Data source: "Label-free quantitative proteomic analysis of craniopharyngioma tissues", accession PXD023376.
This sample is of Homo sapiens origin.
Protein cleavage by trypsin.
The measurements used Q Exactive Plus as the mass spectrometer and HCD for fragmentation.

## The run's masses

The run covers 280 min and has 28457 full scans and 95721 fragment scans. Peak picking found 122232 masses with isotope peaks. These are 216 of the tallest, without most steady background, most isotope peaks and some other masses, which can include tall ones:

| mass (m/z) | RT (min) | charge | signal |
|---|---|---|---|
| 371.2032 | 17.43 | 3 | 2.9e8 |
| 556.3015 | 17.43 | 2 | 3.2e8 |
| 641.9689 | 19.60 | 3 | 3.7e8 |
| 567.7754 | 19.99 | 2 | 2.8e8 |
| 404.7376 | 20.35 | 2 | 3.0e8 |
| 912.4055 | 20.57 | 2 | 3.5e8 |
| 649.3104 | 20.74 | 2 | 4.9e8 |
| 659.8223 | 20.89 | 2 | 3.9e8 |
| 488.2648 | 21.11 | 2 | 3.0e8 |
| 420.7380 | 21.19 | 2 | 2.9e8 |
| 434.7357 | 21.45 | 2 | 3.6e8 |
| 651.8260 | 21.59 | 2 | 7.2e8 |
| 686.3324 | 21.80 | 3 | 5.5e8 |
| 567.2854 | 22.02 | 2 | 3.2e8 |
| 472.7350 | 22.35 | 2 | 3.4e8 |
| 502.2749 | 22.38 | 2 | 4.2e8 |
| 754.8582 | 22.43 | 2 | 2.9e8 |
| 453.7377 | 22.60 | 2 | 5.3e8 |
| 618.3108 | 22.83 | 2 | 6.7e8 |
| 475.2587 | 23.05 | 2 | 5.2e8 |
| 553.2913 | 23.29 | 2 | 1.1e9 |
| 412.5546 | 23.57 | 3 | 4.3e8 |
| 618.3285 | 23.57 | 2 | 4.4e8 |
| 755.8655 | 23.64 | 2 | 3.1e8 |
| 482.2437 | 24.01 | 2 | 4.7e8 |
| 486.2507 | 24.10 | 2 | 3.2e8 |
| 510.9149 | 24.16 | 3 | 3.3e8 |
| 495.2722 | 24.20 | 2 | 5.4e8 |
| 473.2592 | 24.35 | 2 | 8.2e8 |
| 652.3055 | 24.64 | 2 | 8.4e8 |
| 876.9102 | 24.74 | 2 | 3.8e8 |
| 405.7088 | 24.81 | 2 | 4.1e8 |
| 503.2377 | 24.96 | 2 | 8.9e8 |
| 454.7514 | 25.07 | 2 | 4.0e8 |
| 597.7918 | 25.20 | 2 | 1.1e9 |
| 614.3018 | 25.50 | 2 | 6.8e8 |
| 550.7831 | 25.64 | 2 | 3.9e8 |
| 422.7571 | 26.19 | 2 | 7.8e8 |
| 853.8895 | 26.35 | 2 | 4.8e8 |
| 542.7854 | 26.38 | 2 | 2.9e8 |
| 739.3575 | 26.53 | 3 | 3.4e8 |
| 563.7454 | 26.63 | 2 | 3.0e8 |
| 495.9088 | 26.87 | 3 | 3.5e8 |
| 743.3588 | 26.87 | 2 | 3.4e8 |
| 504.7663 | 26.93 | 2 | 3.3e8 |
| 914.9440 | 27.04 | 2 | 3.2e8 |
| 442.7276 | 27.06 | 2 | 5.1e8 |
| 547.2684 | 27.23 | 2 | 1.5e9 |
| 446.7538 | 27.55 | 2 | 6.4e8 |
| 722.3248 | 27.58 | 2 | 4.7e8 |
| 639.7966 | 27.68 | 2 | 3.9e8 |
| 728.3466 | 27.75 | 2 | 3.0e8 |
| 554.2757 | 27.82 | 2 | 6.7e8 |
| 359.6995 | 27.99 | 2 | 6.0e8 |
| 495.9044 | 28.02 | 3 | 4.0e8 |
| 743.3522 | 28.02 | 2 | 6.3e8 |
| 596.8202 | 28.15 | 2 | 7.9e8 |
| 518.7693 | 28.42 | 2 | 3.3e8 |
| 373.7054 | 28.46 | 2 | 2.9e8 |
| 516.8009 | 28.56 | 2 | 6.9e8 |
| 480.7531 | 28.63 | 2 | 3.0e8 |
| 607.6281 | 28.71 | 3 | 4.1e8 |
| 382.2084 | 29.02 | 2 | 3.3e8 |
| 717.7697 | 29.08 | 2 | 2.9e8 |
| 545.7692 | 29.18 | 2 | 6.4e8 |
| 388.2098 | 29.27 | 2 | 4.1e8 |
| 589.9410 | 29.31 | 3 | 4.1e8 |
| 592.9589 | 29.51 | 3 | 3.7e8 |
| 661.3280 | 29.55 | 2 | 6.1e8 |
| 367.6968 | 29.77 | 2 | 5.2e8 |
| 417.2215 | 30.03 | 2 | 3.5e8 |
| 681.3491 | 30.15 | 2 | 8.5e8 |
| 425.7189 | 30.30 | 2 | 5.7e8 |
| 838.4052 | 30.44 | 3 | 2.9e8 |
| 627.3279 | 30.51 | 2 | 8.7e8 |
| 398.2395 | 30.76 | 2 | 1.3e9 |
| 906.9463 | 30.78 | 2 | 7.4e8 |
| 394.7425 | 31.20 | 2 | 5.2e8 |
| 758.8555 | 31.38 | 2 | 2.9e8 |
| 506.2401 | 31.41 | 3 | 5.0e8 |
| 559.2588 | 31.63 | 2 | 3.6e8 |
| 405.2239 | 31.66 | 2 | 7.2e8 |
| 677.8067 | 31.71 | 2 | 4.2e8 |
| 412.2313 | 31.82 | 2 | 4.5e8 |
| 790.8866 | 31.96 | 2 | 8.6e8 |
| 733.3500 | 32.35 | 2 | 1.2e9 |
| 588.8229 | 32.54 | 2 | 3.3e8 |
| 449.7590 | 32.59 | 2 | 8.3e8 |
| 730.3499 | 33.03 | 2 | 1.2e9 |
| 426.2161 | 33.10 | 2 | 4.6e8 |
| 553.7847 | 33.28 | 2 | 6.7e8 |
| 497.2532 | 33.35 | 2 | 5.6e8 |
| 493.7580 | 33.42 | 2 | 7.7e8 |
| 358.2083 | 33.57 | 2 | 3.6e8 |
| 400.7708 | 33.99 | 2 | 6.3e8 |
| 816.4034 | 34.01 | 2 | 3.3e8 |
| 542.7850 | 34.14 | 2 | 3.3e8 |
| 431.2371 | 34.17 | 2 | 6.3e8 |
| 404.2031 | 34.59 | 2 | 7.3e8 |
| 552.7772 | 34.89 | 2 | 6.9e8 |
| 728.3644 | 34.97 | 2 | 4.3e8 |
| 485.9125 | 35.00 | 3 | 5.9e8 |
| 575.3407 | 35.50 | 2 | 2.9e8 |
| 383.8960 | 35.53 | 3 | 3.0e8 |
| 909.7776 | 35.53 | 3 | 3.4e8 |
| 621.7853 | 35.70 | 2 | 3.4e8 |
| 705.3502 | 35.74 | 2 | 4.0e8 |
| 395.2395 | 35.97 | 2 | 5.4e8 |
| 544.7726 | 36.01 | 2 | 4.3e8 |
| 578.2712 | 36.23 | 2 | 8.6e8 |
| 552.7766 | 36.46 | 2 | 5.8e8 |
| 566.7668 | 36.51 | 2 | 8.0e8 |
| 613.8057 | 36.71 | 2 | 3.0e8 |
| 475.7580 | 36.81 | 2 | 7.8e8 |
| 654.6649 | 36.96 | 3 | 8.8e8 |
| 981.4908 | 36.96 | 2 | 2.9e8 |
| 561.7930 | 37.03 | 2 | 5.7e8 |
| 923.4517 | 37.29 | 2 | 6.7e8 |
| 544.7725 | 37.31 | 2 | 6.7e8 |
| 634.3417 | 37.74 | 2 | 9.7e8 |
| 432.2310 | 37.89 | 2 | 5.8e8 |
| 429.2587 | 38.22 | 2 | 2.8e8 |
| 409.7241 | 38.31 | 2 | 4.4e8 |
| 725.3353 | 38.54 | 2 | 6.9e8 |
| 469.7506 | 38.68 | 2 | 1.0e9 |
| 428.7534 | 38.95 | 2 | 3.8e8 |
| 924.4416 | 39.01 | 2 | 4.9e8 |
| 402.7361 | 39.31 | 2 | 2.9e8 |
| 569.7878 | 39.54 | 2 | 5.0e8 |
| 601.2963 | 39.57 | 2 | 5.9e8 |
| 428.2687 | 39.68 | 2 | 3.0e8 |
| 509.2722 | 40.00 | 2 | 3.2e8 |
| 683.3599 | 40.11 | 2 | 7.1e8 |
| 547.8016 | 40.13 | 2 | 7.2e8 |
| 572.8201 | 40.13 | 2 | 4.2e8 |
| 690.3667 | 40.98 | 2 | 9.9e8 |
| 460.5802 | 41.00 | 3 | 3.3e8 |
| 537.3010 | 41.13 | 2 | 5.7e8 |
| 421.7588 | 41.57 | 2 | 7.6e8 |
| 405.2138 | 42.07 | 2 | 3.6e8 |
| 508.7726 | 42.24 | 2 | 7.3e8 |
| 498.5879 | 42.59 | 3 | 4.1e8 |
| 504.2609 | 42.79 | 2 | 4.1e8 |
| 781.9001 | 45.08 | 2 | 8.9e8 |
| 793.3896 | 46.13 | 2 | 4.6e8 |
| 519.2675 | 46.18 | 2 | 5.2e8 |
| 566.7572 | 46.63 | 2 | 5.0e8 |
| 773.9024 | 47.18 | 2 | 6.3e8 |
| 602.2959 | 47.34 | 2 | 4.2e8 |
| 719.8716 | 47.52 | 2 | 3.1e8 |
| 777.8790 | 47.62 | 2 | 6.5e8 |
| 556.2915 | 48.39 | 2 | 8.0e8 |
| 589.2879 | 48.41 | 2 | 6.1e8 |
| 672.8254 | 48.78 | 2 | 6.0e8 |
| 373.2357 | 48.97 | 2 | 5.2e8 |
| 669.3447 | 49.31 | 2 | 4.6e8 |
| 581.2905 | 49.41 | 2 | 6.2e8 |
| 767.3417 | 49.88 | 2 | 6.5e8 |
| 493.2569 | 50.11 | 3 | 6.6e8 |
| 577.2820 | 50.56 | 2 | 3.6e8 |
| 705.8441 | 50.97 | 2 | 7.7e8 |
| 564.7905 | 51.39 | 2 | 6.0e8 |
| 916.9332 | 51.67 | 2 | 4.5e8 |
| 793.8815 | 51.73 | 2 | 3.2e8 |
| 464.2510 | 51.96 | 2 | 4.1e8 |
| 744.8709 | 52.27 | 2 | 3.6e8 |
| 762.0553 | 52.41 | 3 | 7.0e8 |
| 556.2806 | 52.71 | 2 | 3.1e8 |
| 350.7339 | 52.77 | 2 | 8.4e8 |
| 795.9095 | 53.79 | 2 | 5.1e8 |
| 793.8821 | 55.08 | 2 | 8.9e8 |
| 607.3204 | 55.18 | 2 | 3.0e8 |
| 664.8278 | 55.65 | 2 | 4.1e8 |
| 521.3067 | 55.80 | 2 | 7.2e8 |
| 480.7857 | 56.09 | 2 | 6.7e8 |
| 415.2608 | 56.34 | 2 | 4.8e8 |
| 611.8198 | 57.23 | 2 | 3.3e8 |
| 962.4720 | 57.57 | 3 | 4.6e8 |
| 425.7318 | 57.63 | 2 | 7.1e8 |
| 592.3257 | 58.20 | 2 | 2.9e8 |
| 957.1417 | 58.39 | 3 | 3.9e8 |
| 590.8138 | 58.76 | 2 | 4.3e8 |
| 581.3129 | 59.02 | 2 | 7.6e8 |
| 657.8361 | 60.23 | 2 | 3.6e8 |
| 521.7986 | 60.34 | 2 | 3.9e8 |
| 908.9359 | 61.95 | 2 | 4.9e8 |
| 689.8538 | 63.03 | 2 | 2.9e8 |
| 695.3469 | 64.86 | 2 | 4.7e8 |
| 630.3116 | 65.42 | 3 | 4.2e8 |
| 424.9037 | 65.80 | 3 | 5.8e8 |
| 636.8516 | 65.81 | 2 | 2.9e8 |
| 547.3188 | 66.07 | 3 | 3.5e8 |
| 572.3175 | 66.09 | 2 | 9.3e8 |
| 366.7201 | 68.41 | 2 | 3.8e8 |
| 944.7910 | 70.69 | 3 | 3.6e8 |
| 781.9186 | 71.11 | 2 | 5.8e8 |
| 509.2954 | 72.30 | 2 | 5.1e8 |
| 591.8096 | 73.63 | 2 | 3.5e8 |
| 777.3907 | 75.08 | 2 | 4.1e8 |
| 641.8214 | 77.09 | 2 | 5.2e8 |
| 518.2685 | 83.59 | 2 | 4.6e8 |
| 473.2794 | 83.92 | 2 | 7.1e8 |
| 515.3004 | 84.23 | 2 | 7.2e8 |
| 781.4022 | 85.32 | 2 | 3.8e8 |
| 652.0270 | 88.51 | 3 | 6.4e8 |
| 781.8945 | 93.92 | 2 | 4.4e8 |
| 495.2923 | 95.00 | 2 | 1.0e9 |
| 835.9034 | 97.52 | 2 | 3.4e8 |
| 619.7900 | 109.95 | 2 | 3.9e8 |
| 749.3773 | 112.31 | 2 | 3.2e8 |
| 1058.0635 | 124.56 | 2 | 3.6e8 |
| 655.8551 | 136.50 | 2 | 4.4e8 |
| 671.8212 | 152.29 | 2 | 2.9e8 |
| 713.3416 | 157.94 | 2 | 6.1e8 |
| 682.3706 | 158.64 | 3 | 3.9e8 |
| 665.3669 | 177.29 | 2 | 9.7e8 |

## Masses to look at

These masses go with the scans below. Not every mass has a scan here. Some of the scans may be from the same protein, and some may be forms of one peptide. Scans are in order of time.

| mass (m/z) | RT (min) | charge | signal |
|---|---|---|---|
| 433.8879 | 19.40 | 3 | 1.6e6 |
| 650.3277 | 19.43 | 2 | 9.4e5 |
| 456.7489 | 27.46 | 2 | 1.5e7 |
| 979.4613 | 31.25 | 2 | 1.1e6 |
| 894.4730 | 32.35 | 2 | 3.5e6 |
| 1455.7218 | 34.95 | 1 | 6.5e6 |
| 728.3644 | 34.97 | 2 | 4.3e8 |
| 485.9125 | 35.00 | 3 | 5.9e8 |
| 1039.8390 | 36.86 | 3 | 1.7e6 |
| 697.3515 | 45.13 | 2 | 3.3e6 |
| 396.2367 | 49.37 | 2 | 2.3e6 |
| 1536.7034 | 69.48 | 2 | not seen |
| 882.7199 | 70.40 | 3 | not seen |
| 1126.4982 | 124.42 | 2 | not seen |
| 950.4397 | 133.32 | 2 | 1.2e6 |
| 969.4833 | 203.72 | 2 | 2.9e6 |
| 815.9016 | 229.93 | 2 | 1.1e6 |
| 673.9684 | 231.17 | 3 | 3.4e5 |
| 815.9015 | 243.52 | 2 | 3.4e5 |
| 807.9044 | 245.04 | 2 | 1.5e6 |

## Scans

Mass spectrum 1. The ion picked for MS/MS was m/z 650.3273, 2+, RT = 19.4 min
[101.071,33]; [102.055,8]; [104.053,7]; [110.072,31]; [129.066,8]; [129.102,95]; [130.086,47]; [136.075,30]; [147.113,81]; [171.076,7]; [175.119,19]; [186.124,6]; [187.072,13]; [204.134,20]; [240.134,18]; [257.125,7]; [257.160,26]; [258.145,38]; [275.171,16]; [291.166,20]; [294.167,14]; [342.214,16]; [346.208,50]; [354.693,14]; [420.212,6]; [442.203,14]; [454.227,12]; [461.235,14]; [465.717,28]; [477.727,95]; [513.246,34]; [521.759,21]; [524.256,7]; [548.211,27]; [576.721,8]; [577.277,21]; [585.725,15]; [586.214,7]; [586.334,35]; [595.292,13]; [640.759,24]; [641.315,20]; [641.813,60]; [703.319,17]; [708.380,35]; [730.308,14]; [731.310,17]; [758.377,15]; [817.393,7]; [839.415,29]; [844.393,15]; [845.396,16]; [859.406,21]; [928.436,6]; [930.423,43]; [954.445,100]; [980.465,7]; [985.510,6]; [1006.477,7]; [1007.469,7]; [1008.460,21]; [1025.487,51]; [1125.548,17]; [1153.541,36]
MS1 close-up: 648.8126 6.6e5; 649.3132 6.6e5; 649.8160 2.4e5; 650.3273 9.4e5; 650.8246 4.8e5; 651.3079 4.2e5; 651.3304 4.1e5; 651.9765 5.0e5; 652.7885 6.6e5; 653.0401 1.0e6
Interpretation: HRTEALMDAQK, 0.99
Source protein: Laminin subunit beta-2 (LAMB2, P55268)
Fragment annotation: 954.445 b8, 129.102 y1-H2O, 477.727 b8^2, 147.113 y1, 641.813 p-NH3^2, 1025.487 b9, 346.208 y3, 130.086 y1-NH3, 258.145 y2-NH3, 1153.541 b10, 708.380 b6, 513.246 b9^2, 101.071 imm Q, 110.072 imm H, 839.415 b7, 257.160 y2-H2O, 1008.460 b9-NH3, 577.277 b10^2, 641.315 p-H2O^2, 1125.548 a10, 275.171 y2, 354.693 b6^2, 294.167 b2, 461.235 y4, 187.072 int DA, 595.292 b5, 102.055 imm E, 1007.469 b9-H2O, 1006.477 y9, 524.256 b4, 104.053 imm M, 420.212 b7^2

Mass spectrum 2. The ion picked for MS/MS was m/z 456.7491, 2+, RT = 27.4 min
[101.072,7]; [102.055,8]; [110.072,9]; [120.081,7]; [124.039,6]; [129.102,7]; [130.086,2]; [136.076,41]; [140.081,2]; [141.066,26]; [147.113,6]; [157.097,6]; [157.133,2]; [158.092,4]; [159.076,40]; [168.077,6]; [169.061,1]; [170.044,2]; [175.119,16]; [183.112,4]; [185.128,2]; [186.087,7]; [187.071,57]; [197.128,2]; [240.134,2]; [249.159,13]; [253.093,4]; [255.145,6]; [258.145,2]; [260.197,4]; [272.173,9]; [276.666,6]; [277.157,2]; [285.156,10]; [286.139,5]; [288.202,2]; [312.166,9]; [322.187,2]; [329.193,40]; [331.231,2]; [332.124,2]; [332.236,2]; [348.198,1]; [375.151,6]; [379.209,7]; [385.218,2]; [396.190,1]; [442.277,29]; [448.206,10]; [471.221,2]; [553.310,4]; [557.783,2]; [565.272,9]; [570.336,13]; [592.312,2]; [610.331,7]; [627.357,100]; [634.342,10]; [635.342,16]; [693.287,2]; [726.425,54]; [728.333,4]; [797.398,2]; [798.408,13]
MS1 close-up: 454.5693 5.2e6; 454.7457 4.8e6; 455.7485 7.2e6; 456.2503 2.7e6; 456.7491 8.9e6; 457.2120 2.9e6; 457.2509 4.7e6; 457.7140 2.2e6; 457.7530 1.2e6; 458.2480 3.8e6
Interpretation: GEVGQIGPR, 0.99
Source protein: Collagen alpha-1(XI) chain (COL11A1, P12107)
Fragment annotation: 627.357 y6, 187.071 b2, 726.425 y7, 329.193 y3, 159.076 a2, 442.277 y4, 175.119 y1, 570.336 y5, 285.156 int VGQ, 312.166 y3-NH3, 272.173 y2, 102.055 imm E, 129.102 int VG-CO, 101.072 imm Q, 186.087 int GQ, 610.331 y6-NH3, 255.145 y2-NH3, 157.097 int VG, 286.139 b3, 553.310 y5-NH3, 158.092 y1-NH3, 258.145 a3, 277.157 y5-NH3^2, 471.221 b5, 169.061 b2-H2O

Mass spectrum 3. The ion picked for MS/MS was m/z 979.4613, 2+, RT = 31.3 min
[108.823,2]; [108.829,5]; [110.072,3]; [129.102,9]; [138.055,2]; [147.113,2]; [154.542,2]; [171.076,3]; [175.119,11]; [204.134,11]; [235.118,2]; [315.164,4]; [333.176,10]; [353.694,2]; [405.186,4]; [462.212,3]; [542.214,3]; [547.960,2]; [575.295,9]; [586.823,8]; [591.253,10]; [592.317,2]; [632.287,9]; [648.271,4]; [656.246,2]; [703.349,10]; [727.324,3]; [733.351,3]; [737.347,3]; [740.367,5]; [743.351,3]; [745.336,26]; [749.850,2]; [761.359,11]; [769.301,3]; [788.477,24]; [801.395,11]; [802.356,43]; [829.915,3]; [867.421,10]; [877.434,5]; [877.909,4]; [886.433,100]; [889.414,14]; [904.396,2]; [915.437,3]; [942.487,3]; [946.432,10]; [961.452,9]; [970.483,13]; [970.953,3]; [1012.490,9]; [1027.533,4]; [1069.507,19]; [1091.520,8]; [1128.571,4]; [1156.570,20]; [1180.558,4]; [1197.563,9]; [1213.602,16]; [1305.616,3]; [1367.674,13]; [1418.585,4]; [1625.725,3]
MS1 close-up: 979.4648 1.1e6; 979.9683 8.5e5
Interpretation: GEP(ox)GPHGIQGPIGP(ox)P(ox)GEEGK, 0.75 / something unlisted, 0.25
Source protein: Collagen alpha-2(V) chain (COL5A2, P05997), if the peptide is right
Fragment annotation: 886.433 y18^2, 802.356 y8, 745.336 y7, 1156.570 b12, 1069.507 y11, 1213.602 b13, 889.414 b9, 1367.674 y14, 761.359 b8, 801.395 y16^2, 204.134 y2, 333.176 y3, 591.253 b6, 946.432 b10, 575.295 int P(ox)GPHGI, 129.102 y1-H2O, 632.287 y6, 1012.490 y10, 1197.563 y12, 877.434 y18-H2O^2, 405.186 int P(ox)GPH, 648.271 b7, 1128.571 a12, 877.909 b18^2, 1180.558 y12-NH3, 315.164 y3-H2O, 727.324 y7-H2O, 462.212 y4, 915.437 y9, 829.915 y17^2, 1625.725 b17, 743.351 b8-H2O, 970.953 p-NH3^2, 171.076 int P(ox)G, 110.072 imm H, 147.113 y1, 235.118 int PH

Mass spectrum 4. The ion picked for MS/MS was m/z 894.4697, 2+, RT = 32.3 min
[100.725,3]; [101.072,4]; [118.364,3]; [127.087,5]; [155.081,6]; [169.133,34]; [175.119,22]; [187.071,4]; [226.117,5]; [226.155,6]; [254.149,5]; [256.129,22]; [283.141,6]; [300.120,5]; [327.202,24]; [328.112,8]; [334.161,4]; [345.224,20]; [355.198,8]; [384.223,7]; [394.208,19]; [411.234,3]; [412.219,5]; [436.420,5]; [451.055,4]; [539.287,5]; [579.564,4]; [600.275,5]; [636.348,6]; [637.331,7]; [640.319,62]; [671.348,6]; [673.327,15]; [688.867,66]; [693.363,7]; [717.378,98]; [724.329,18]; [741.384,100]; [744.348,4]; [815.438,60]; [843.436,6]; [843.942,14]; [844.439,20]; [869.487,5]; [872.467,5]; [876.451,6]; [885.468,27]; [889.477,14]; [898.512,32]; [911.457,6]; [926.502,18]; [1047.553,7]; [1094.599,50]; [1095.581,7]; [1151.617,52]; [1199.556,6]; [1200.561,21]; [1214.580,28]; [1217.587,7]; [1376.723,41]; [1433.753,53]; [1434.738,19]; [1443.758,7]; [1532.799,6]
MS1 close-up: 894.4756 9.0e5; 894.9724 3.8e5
Interpretation: TGPVGPQGPAGKP(ox)GPEGLR, 0.65 / something unlisted, 0.35
Source protein: Collagen alpha-1(XI) chain (COL11A1, P12107), if the peptide is right
Fragment annotation: 741.384 y7, 717.378 y15^2, 688.867 y14^2, 815.438 y17^2, 1433.753 y15, 1151.617 y12, 1094.599 y11, 1376.723 y14, 885.468 p-H2O^2, 327.202 a4, 256.129 b3, 175.119 y1, 844.439 y18^2+i, 345.224 y3, 394.208 b5-H2O, 926.502 y9, 843.942 y18^2, 355.198 b4, 637.331 b7, 1047.553 b12, 384.223 a5, 155.081 int GP, 283.141 int GPQ, 127.087 int GP-CO, 226.117 int PQ, 539.287 y11-NH3^2, 254.149 int GPV, 412.219 b5, 869.487 y8, 101.072 imm Q, 187.071 int EG

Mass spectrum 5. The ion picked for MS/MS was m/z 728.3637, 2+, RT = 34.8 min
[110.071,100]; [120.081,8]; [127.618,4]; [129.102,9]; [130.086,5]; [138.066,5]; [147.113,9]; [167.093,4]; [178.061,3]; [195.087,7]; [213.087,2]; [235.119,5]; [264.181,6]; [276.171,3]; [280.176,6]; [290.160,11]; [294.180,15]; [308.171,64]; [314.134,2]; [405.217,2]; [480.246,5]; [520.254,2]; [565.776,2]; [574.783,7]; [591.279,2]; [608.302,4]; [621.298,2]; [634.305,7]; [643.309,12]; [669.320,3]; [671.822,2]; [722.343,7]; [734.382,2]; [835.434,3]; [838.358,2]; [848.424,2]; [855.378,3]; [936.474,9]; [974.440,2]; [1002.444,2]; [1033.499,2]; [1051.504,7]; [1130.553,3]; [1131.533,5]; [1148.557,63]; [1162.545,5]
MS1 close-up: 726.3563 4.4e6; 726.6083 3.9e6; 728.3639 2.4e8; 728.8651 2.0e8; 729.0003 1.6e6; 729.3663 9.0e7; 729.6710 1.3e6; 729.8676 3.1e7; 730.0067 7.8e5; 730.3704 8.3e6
Interpretation: LGHPDTLNQGEFK, 0.99
Source protein: Protein S100-A9 (S100A9, P06702)
Fragment annotation: 110.071 imm H, 308.171 b3, 1148.557 y10, 294.180 y2, 643.309 y11^2, 290.160 b3-H2O, 129.102 y1-H2O, 936.474 y8, 147.113 y1, 120.081 imm F, 195.087 int GH, 574.783 y10^2, 634.305 y11-H2O^2, 722.343 y6, 1051.504 y9, 280.176 a3, 480.246 y4, 235.119 int HP, 1131.533 y10-NH3, 1162.545 b11, 130.086 y1-NH3, 608.302 y5, 167.093 int GH-CO, 1130.553 y10-H2O, 669.320 int PDTLNQ, 835.434 y7, 276.171 y2-H2O, 734.382 b7, 671.822 y12^2, 591.279 y5-NH3, 1033.499 b10, 314.134 int PDT, 520.254 b5, 848.424 b8, 565.776 y10-H2O^2, 213.087 int PD, 621.298 b6

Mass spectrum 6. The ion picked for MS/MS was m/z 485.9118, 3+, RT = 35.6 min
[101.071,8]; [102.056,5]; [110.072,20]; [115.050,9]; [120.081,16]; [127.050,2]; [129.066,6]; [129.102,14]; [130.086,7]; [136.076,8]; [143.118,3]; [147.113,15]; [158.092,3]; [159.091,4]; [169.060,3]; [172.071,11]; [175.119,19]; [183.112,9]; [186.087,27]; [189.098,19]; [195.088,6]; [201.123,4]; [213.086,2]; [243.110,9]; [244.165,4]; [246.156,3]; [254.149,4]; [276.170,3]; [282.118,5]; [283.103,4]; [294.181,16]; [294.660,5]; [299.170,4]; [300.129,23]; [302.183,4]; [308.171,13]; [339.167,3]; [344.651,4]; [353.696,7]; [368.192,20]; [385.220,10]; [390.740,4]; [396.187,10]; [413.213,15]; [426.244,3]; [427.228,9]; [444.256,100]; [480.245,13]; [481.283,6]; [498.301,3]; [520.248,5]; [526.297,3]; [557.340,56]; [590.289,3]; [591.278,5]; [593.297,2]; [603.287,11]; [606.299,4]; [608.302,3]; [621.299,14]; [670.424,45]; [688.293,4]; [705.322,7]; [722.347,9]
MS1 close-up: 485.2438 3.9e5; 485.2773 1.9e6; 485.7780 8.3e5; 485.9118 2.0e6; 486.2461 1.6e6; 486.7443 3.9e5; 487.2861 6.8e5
Same neutral mass as scan 5, in a different charge state. Recurring here: scan 5's b3, b5, b6, y1, y2, y4, y5 and y6.
Interpretation: LGHPDTLNQGEFK, 0.99
Source protein: Protein S100-A9 (S100A9, P06702)
Fragment annotation: 110.072 imm H, 120.081 imm F, 294.181 y2, 147.113 y1, 129.102 y1-H2O, 621.299 b6, 308.171 b3, 480.245 y4, 603.287 b6-H2O, 722.347 y6, 101.071 imm Q, 130.086 y1-NH3, 705.322 y6-NH3, 591.278 y5-NH3, 520.248 b5, 102.056 imm E, 590.289 y5-H2O, 608.302 y5, 276.170 y2-H2O, 143.118 a2
Probably co-isolated: GGGQIIPTAR (2+, m/z 485.28): 115.050 b2, 172.071 b3, 175.119 y1, 246.156 y2, 300.129 b4, 413.213 b5, 444.256 y4, 526.297 b6, 557.340 y5, 670.424 y6

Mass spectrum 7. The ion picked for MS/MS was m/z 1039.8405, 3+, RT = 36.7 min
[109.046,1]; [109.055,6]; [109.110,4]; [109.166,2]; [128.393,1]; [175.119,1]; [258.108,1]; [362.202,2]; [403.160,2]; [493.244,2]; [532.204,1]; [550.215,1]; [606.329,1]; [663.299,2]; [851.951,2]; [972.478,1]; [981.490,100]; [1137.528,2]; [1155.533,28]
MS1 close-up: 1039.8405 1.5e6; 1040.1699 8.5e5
Interpretation: GAQGERGPVGSSGPKGSQGDP(ox)GRP(ox)GEP(ox)GLPGAR, 0.05 / GAQGERGPVGSSGPKGSQGDP(ox)GRP(ox)GEPGLP(ox)GAR, 0.05 / GAQGERGPVGSSGPKGSQGDP(ox)GRPGEP(ox)GLP(ox)GAR, 0.05 / GAQGERGPVGSSGPKGSQGDPGRP(ox)GEP(ox)GLP(ox)GAR, 0.05 / something unlisted, 0.80
Source protein: Collagen alpha-2(V) chain (COL5A2, P05997), if the peptide is right
Fragment annotation for the leading candidate: 175.119 y1

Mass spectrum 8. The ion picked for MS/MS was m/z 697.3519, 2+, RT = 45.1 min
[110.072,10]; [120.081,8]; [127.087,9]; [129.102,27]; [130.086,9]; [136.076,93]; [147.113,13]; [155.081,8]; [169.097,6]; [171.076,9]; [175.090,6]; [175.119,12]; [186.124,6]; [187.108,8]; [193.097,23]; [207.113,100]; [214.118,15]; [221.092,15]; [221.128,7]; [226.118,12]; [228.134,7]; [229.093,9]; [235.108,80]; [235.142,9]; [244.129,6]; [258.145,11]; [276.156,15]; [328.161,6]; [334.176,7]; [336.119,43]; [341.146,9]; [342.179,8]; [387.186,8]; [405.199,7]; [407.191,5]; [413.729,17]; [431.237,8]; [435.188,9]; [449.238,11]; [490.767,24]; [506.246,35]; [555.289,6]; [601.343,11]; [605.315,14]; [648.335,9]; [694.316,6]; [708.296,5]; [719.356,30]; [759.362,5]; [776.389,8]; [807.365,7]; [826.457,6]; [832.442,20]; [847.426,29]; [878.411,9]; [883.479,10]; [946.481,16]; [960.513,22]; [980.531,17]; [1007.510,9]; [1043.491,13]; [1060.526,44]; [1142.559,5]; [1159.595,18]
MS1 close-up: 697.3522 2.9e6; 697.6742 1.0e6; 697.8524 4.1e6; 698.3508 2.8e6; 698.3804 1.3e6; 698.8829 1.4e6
Interpretation: AYVNNLNVTEEK, 0.99
Source protein: Superoxide dismutase [Mn], mitochondrial (SOD2, P04179)
Fragment annotation: 207.113 a2, 136.076 imm Y, 235.108 b2, 1060.526 y9, 506.246 y4, 719.356 y6, 129.102 y1-H2O, 832.442 y7, 1159.595 y10, 946.481 y8, 276.156 y2, 214.118 int VN, 605.315 y5, 147.113 y1, 1043.491 y9-NH3, 258.145 y2-H2O, 229.093 int NN, 130.086 y1-NH3, 387.186 y3-H2O, 342.179 int NNL, 334.176 b3, 228.134 int NL, 405.199 y3, 328.161 int VNN, 186.124 int VN-CO, 1142.559 y10-NH3

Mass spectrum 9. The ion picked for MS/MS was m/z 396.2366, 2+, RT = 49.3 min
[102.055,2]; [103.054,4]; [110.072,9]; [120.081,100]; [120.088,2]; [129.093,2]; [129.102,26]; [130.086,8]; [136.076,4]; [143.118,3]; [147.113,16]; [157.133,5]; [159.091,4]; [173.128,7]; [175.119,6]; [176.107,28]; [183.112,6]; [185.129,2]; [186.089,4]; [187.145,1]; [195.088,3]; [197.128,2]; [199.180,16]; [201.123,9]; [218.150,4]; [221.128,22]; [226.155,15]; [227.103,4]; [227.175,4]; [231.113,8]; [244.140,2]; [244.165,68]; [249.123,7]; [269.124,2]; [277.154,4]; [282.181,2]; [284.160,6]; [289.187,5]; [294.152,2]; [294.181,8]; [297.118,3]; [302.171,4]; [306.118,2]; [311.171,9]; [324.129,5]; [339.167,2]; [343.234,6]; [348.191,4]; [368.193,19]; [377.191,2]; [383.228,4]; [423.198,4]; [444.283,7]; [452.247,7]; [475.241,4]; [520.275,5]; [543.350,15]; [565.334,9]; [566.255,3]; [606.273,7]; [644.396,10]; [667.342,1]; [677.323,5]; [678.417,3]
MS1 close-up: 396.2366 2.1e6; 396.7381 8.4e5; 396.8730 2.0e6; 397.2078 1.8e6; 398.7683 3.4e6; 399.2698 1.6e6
Interpretation: FTVTVPK, 0.99
Source protein: Programmed cell death 1 ligand 1 (CD274, Q9NZQ7) (or a close relative)
Fragment annotation: 120.081 imm F, 244.165 y2, 129.102 y1-H2O, 221.128 a2, 147.113 y1, 226.155 y2-H2O, 543.350 y5, 644.396 y6, 201.123 int TV, 231.113 b2-H2O, 130.086 y1-NH3, 173.128 int TV-CO, 249.123 b2, 444.283 y4, 284.160 int TVT-H2O, 343.234 y3, 183.112 int TV-H2O, 348.191 b3, 302.171 int TVT, 197.128 int VP

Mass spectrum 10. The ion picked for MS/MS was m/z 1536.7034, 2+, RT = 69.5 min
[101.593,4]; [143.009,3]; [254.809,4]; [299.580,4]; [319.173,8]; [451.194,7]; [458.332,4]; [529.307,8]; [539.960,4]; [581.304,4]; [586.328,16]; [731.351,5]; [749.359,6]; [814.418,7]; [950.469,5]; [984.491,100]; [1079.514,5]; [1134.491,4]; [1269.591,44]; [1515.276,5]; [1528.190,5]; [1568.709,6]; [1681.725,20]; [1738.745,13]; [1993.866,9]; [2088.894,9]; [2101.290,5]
Interpretation: GPQGLQGQQGGAGPTGP(ox)P(ox)GEP(ox)GDP(ox)GPMGPIGSR, 0.40 / something unlisted, 0.60
Source protein: Collagen alpha-2(V) chain (COL5A2, P05997), if the peptide is right
Fragment annotation: 984.491 y10, 1269.591 y13, 1681.725 y17, 586.328 y6, 1738.745 y18, 1993.866 y21, 2088.894 b23, 529.307 y5, 319.173 y3, 814.418 y8, 749.359 b8-NH3, 1568.709 y16, 1528.190 p-NH3^2, 1079.514 b12, 581.304 b6

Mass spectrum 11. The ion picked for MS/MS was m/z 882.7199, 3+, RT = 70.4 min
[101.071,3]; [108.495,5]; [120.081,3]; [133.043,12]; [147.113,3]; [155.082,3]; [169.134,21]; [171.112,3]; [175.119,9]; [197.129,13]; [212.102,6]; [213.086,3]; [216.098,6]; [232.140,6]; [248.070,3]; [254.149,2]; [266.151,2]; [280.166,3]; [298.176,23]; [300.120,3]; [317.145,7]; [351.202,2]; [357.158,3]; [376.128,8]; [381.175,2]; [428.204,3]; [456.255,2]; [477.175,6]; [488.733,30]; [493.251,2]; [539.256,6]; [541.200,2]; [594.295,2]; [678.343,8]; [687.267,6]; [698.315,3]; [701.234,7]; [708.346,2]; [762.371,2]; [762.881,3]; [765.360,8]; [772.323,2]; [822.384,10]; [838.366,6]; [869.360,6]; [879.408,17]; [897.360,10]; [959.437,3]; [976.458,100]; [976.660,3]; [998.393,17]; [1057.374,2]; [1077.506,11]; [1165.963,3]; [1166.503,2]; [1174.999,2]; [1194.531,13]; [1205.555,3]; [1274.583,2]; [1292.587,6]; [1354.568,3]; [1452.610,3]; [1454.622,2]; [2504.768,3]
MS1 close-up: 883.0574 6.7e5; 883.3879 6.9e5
Interpretation: PVTPPGEC(cam)C(cam)PVC(cam)SQTPGGGNTNFGR, 0.99
Source protein: Collagen alpha-2(V) chain (COL5A2, P05997)
Fragment annotation: 976.458 y10, 488.733 y10^2, 298.176 b3, 169.134 a2, 998.393 b9, 879.408 y9, 1194.531 b11, 197.129 b2, 133.043 imm C(cam), 1077.506 y11, 822.384 y8, 175.119 y1, 765.360 y7, 678.343 b7, 376.128 int C(cam)SQ, 701.234 int PPGEC(cam)C(cam), 317.145 int SQT, 232.140 y2, 477.175 int C(cam)SQT, 539.256 y11^2, 838.366 b8, 1292.587 y13, 212.102 int PGG, 216.098 int SQ, 120.081 imm F, 1452.610 y14, 959.437 y10-NH3, 280.166 b3-H2O, 1205.555 y12, 248.070 int C(cam)S, 357.158 int C(cam)PV, 101.071 imm Q, 1354.568 b12, 155.082 int PG, 594.295 y5, 381.175 int PPGE, 1274.583 y13-H2O, 493.251 y4, 1174.999 y22^2, 708.346 y6

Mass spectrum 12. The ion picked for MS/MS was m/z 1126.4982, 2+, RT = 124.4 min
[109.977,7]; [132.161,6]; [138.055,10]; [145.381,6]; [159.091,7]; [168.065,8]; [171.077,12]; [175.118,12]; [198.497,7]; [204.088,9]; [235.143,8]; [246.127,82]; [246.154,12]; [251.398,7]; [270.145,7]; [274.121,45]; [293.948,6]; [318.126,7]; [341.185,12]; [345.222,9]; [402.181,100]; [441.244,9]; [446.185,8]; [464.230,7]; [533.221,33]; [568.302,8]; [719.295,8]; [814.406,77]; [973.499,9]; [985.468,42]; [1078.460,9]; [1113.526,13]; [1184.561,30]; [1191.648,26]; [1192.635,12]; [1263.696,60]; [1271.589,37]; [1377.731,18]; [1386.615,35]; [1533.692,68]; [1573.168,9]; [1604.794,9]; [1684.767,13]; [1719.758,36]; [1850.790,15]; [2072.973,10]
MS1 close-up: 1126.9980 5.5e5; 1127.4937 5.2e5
Interpretation: C(cam)IQMWFDSAQGNPNEEVAR, 0.99
Source protein: Folate receptor beta (FOLR2, P14207)
Fragment annotation: 402.181 b3, 246.127 a2, 814.406 y7, 1533.692 y14, 274.121 b2, 985.468 y9, 1271.589 y12, 1719.758 y15, 1386.615 y13, 533.221 b4, 1184.561 y11, 1850.790 y16, 1113.526 y10, 175.118 y1, 246.154 y2, 345.222 y3, 719.295 b5, 446.185 int QMW, 318.126 int MW, 159.091 imm W

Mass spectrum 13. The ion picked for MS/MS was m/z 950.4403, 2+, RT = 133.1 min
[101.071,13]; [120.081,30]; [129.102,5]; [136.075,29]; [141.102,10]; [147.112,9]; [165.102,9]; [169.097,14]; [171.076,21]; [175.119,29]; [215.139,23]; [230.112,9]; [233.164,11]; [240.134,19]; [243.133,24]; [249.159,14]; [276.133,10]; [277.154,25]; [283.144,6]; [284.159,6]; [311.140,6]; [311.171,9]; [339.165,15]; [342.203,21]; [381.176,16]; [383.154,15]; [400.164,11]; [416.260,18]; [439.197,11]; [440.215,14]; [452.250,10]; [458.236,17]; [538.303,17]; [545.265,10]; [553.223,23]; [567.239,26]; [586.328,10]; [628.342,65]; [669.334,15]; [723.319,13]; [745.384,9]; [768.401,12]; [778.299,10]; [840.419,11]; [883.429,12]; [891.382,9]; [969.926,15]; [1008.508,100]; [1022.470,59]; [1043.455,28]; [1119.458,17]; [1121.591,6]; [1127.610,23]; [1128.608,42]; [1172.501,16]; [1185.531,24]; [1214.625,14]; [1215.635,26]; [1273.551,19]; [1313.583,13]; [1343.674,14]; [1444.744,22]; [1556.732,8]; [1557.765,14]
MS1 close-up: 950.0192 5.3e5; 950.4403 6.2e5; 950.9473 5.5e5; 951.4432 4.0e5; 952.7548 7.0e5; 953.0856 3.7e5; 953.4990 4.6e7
Interpretation: LYYFQYPC(cam)YQEGLR, 0.90
Source protein: DNA dC->dU-editing enzyme APOBEC-3C (APOBEC3C, Q9NRW3)
Fragment annotation: 1022.470 y8, 120.081 imm F, 175.119 y1, 136.075 imm Y, 277.154 b2, 1185.531 y9, 249.159 a2, 440.215 b3, 101.071 imm Q, 1313.583 y10, 439.197 int YFQ

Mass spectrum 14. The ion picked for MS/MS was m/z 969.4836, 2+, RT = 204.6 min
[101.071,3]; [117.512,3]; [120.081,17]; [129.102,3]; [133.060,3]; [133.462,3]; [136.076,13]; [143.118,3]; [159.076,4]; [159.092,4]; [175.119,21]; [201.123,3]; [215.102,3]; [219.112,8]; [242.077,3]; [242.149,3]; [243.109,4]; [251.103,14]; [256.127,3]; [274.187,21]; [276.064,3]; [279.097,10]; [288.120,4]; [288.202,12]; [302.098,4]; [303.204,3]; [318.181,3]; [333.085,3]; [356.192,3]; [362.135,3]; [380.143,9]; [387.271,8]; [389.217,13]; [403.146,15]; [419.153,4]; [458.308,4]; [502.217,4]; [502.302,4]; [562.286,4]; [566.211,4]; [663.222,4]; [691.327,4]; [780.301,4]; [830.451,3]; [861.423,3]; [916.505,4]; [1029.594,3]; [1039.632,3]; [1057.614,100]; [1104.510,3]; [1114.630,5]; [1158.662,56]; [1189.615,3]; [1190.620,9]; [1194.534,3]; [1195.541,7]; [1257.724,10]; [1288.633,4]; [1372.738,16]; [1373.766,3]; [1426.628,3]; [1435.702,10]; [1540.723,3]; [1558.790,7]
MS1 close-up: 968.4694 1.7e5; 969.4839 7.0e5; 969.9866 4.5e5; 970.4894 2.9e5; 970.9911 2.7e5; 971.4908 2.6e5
Interpretation: DYTGEDVTPQNFLAVLR, 0.99
Source protein: Legumain (LGMN, Q99538)
Fragment annotation: 1057.614 y9, 1158.662 y10, 175.119 y1, 120.081 imm F, 403.146 int TGED, 251.103 a2, 136.076 imm Y, 288.202 y2, 279.097 b2, 1257.724 y11, 380.143 b3, 387.271 y3, 458.308 y4, 780.301 b7, 419.153 b4-H2O, 159.076 int TG, 663.222 b6-H2O, 288.120 int TGE, 302.098 int GED, 243.109 int QN, 566.211 b5, 362.135 b3-H2O, 215.102 int DV, 201.123 int VT, 101.071 imm Q

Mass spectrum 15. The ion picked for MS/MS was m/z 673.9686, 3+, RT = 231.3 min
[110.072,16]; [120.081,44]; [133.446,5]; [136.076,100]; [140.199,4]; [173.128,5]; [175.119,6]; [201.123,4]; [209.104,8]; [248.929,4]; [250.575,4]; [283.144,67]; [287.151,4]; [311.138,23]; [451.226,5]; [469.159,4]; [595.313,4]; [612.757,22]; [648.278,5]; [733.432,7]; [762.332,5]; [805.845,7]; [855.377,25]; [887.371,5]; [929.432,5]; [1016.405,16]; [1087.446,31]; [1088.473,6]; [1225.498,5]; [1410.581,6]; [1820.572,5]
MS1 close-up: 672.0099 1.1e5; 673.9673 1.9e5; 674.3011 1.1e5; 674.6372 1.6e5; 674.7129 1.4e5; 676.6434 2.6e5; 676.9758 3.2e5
Interpretation: YFVSIDAHAEEC(cam)FFER, 0.99
Source protein: Transmembrane emp24 domain-containing protein 2 (TMED2, Q15363)
Fragment annotation: 136.076 imm Y, 283.144 a2, 120.081 imm F, 1087.446 y8, 855.377 y14^2, 311.138 b2, 612.757 y9^2, 110.072 imm H, 1016.405 y7, 209.104 int AH, 805.845 y13^2, 175.119 y1, 1410.581 y11, 173.128 int SI-CO, 451.226 y3, 887.371 y6, 648.278 y10^2, 762.332 y12^2, 201.123 int SI

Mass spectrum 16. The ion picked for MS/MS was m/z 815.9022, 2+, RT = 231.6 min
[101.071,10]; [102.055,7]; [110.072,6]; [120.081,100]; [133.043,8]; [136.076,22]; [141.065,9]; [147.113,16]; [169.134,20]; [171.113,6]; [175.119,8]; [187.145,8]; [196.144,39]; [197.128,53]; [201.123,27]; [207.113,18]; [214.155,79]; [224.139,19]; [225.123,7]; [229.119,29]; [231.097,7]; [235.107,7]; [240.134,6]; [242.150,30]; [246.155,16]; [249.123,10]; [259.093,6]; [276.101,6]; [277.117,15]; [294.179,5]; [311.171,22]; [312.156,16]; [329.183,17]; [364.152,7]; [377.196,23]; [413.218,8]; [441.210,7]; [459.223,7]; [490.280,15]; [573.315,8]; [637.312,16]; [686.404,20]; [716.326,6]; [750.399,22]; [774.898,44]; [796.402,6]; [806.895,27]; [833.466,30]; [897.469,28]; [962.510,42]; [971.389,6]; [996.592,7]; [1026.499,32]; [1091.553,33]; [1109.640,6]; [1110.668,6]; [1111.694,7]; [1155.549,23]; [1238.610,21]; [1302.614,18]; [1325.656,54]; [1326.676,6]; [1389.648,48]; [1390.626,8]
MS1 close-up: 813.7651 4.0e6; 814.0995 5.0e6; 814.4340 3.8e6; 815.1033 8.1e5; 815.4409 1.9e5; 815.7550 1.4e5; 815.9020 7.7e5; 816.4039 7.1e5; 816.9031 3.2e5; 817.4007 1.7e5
Interpretation: QLSFEEFIM(ox)LMAR, 0.99
Source protein: Protein S100-A9 (S100A9, P06702)
Fragment annotation: 120.081 imm F, 214.155 a2, 1325.656 y11-CH4SO, 1389.648 y11, 962.510 y8-CH4SO, 1091.553 y9-CH4SO, 1026.499 y8, 833.466 y7-CH4SO, 242.150 b2, 897.469 y7, 201.123 int LS, 806.895 p-H2O^2, 377.196 y3, 1155.549 y9, 311.171 b3-H2O, 750.399 y6, 686.404 y6-CH4SO, 224.139 b2-H2O, 207.113 int SF-CO, 1302.614 y10, 329.183 b3, 637.312 y5, 312.156 b3-NH3, 246.155 y2, 277.117 int FE, 490.280 y4, 101.071 a1, 249.123 int FE-CO, 573.315 y5-CH4SO, 175.119 y1, 235.107 int SF, 364.152 int SFE, 102.055 imm E, 225.123 b2-NH3, 231.097 int EE-CO, 459.223 b4-NH3, 259.093 int EE, 716.326 b6-H2O

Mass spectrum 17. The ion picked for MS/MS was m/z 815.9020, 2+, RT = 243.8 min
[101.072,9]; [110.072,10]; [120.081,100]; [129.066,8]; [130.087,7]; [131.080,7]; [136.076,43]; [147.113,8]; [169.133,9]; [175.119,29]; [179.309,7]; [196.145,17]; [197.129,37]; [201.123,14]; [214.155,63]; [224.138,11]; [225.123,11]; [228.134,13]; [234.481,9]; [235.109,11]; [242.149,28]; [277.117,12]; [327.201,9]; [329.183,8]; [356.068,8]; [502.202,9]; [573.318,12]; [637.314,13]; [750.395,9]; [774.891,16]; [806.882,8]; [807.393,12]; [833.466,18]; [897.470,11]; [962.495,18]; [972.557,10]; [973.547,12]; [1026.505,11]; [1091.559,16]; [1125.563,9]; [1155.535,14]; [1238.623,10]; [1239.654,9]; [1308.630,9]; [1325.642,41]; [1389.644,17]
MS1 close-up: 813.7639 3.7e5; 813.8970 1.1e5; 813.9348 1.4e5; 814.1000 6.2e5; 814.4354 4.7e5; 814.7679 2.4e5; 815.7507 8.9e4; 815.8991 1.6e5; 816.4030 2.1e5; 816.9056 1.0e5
Same precursor as scan 16, but 12 min later. A modification may sit on another residue here, which would move the fragments between the two sites. Recurring here: scan 16's b3, y1, y5, y6, y7, y8, y9 and y11.
Interpretation: QLSFEEFIMLM(ox)AR, 0.55 / QLSFEEFIM(ox)LMAR, 0.45
Source protein: Protein S100-A9 (S100A9, P06702)
Fragment annotation for the leading candidate: 120.081 imm F, 214.155 a2, 175.119 y1, 242.149 b2, 833.466 y7-CH4SO, 1389.644 y11, 1091.559 y9-CH4SO, 201.123 int LS, 1155.535 y9, 637.314 y5, 807.393 p-NH3^2, 277.117 int FE, 573.318 y5-CH4SO, 235.109 int SF, 224.138 b2-H2O, 897.470 y7, 225.123 b2-NH3, 1026.505 y8, 1238.623 b10, 750.395 y6, 101.072 a1, 806.882 p-H2O^2, 329.183 b3

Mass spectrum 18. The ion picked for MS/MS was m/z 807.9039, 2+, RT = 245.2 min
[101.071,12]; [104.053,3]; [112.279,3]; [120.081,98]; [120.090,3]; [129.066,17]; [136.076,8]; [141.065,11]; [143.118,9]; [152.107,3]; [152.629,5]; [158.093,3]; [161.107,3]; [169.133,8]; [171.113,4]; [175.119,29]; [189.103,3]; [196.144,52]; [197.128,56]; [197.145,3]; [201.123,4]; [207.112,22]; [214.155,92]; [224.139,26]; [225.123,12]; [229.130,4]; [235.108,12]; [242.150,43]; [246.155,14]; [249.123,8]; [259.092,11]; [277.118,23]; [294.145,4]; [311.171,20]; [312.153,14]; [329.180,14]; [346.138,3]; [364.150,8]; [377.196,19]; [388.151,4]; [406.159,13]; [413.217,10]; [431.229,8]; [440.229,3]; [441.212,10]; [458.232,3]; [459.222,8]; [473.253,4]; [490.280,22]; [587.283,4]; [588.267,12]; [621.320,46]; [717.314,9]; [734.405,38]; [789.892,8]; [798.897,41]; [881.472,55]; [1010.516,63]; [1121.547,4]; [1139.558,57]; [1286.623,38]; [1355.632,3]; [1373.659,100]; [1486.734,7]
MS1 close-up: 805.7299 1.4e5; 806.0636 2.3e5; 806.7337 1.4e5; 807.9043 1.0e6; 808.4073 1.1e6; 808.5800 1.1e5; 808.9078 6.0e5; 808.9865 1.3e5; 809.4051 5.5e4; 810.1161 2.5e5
Relative to scan 16, the neutral mass is about 16.00 Da lighter. Shared peaks include that scan's b2, b3, y1, y2, y3 and y4. Moved by the same mass: scan 16's y5 to 621.320, y6 to 734.405, y7 to 881.472, y8 to 1010.516, y9 to 1139.558.
Interpretation: QLSFEEFIMLMAR, 0.99
Source protein: Protein S100-A9 (S100A9, P06702)
Fragment annotation: 1373.659 y11, 120.081 imm F, 214.155 a2, 1010.516 y8, 1139.558 y9, 881.472 y7, 621.320 y5, 242.150 b2, 798.897 p-H2O^2, 1286.623 y10, 734.405 y6, 175.119 y1, 224.139 b2-H2O, 277.118 int FE, 207.112 int SF-CO, 490.280 y4, 311.171 b3-H2O, 377.196 y3, 246.155 y2, 312.153 b3-NH3, 329.180 b3, 406.159 int FEE, 588.267 b5-NH3, 101.071 a1, 225.123 b2-NH3, 235.108 int SF, 259.092 int EE, 717.314 b6-NH3, 459.222 b4-NH3, 364.150 int SFE, 249.123 int FE-CO, 1486.734 y12, 587.283 b5-H2O, 1121.547 y9-H2O, 388.151 int FEE-H2O, 201.123 int LS, 473.253 y4-NH3, 229.130 y2-NH3, 158.093 y1-NH3, 104.053 imm M, 346.138 int SFE-H2O

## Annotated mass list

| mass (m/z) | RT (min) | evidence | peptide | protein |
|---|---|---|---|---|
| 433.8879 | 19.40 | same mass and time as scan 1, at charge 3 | HRTEALMDAQK | LAMB2 |
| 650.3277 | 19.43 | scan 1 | HRTEALMDAQK | LAMB2 |
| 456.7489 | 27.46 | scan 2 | GEVGQIGPR | COL11A1 |
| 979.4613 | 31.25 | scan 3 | GEP(ox)GPHGIQGPIGP(ox)P(ox)GEEGK (uncertain) | COL5A2, if the peptide is right |
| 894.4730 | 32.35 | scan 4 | TGPVGPQGPAGKP(ox)GPEGLR (uncertain) | COL11A1, if the peptide is right |
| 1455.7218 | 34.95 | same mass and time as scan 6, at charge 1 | LGHPDTLNQGEFK | S100A9 |
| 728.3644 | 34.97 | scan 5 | LGHPDTLNQGEFK | S100A9 |
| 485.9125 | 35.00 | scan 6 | LGHPDTLNQGEFK | S100A9 |
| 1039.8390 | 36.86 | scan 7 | GAQGERGPVGSSGPKGSQGDP(ox)GRP(ox)GEP(ox)GLPGAR (only a guess) | COL5A2, if the peptide is right |
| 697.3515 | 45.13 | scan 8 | AYVNNLNVTEEK | SOD2 |
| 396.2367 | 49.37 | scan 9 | FTVTVPK | CD274 (or a close relative) |
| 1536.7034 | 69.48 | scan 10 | GPQGLQGQQGGAGPTGP(ox)P(ox)GEP(ox)GDP(ox)GPMGPIGSR (only a guess) | COL5A2, if the peptide is right |
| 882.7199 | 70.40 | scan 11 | PVTPPGEC(cam)C(cam)PVC(cam)SQTPGGGNTNFGR | COL5A2 |
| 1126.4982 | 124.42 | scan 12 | C(cam)IQMWFDSAQGNPNEEVAR | FOLR2 |
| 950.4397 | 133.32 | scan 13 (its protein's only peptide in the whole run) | LYYFQYPC(cam)YQEGLR | APOBEC3C (rests on one peptide) |
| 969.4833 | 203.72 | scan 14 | DYTGEDVTPQNFLAVLR | LGMN |
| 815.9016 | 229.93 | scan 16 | QLSFEEFIM(ox)LMAR | S100A9 |
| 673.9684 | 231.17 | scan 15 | YFVSIDAHAEEC(cam)FFER | TMED2 |
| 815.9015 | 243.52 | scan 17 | QLSFEEFIMLM(ox)AR (site uncertain) | S100A9 |
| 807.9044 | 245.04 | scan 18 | QLSFEEFIMLMAR | S100A9 |

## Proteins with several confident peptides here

- Scans 5, 6, 16, 17 and 18: 2 peptides of Protein S100-A9 (S100A9, P06702). These scans cover residues 26-38 and 73-85 of its 114 residues.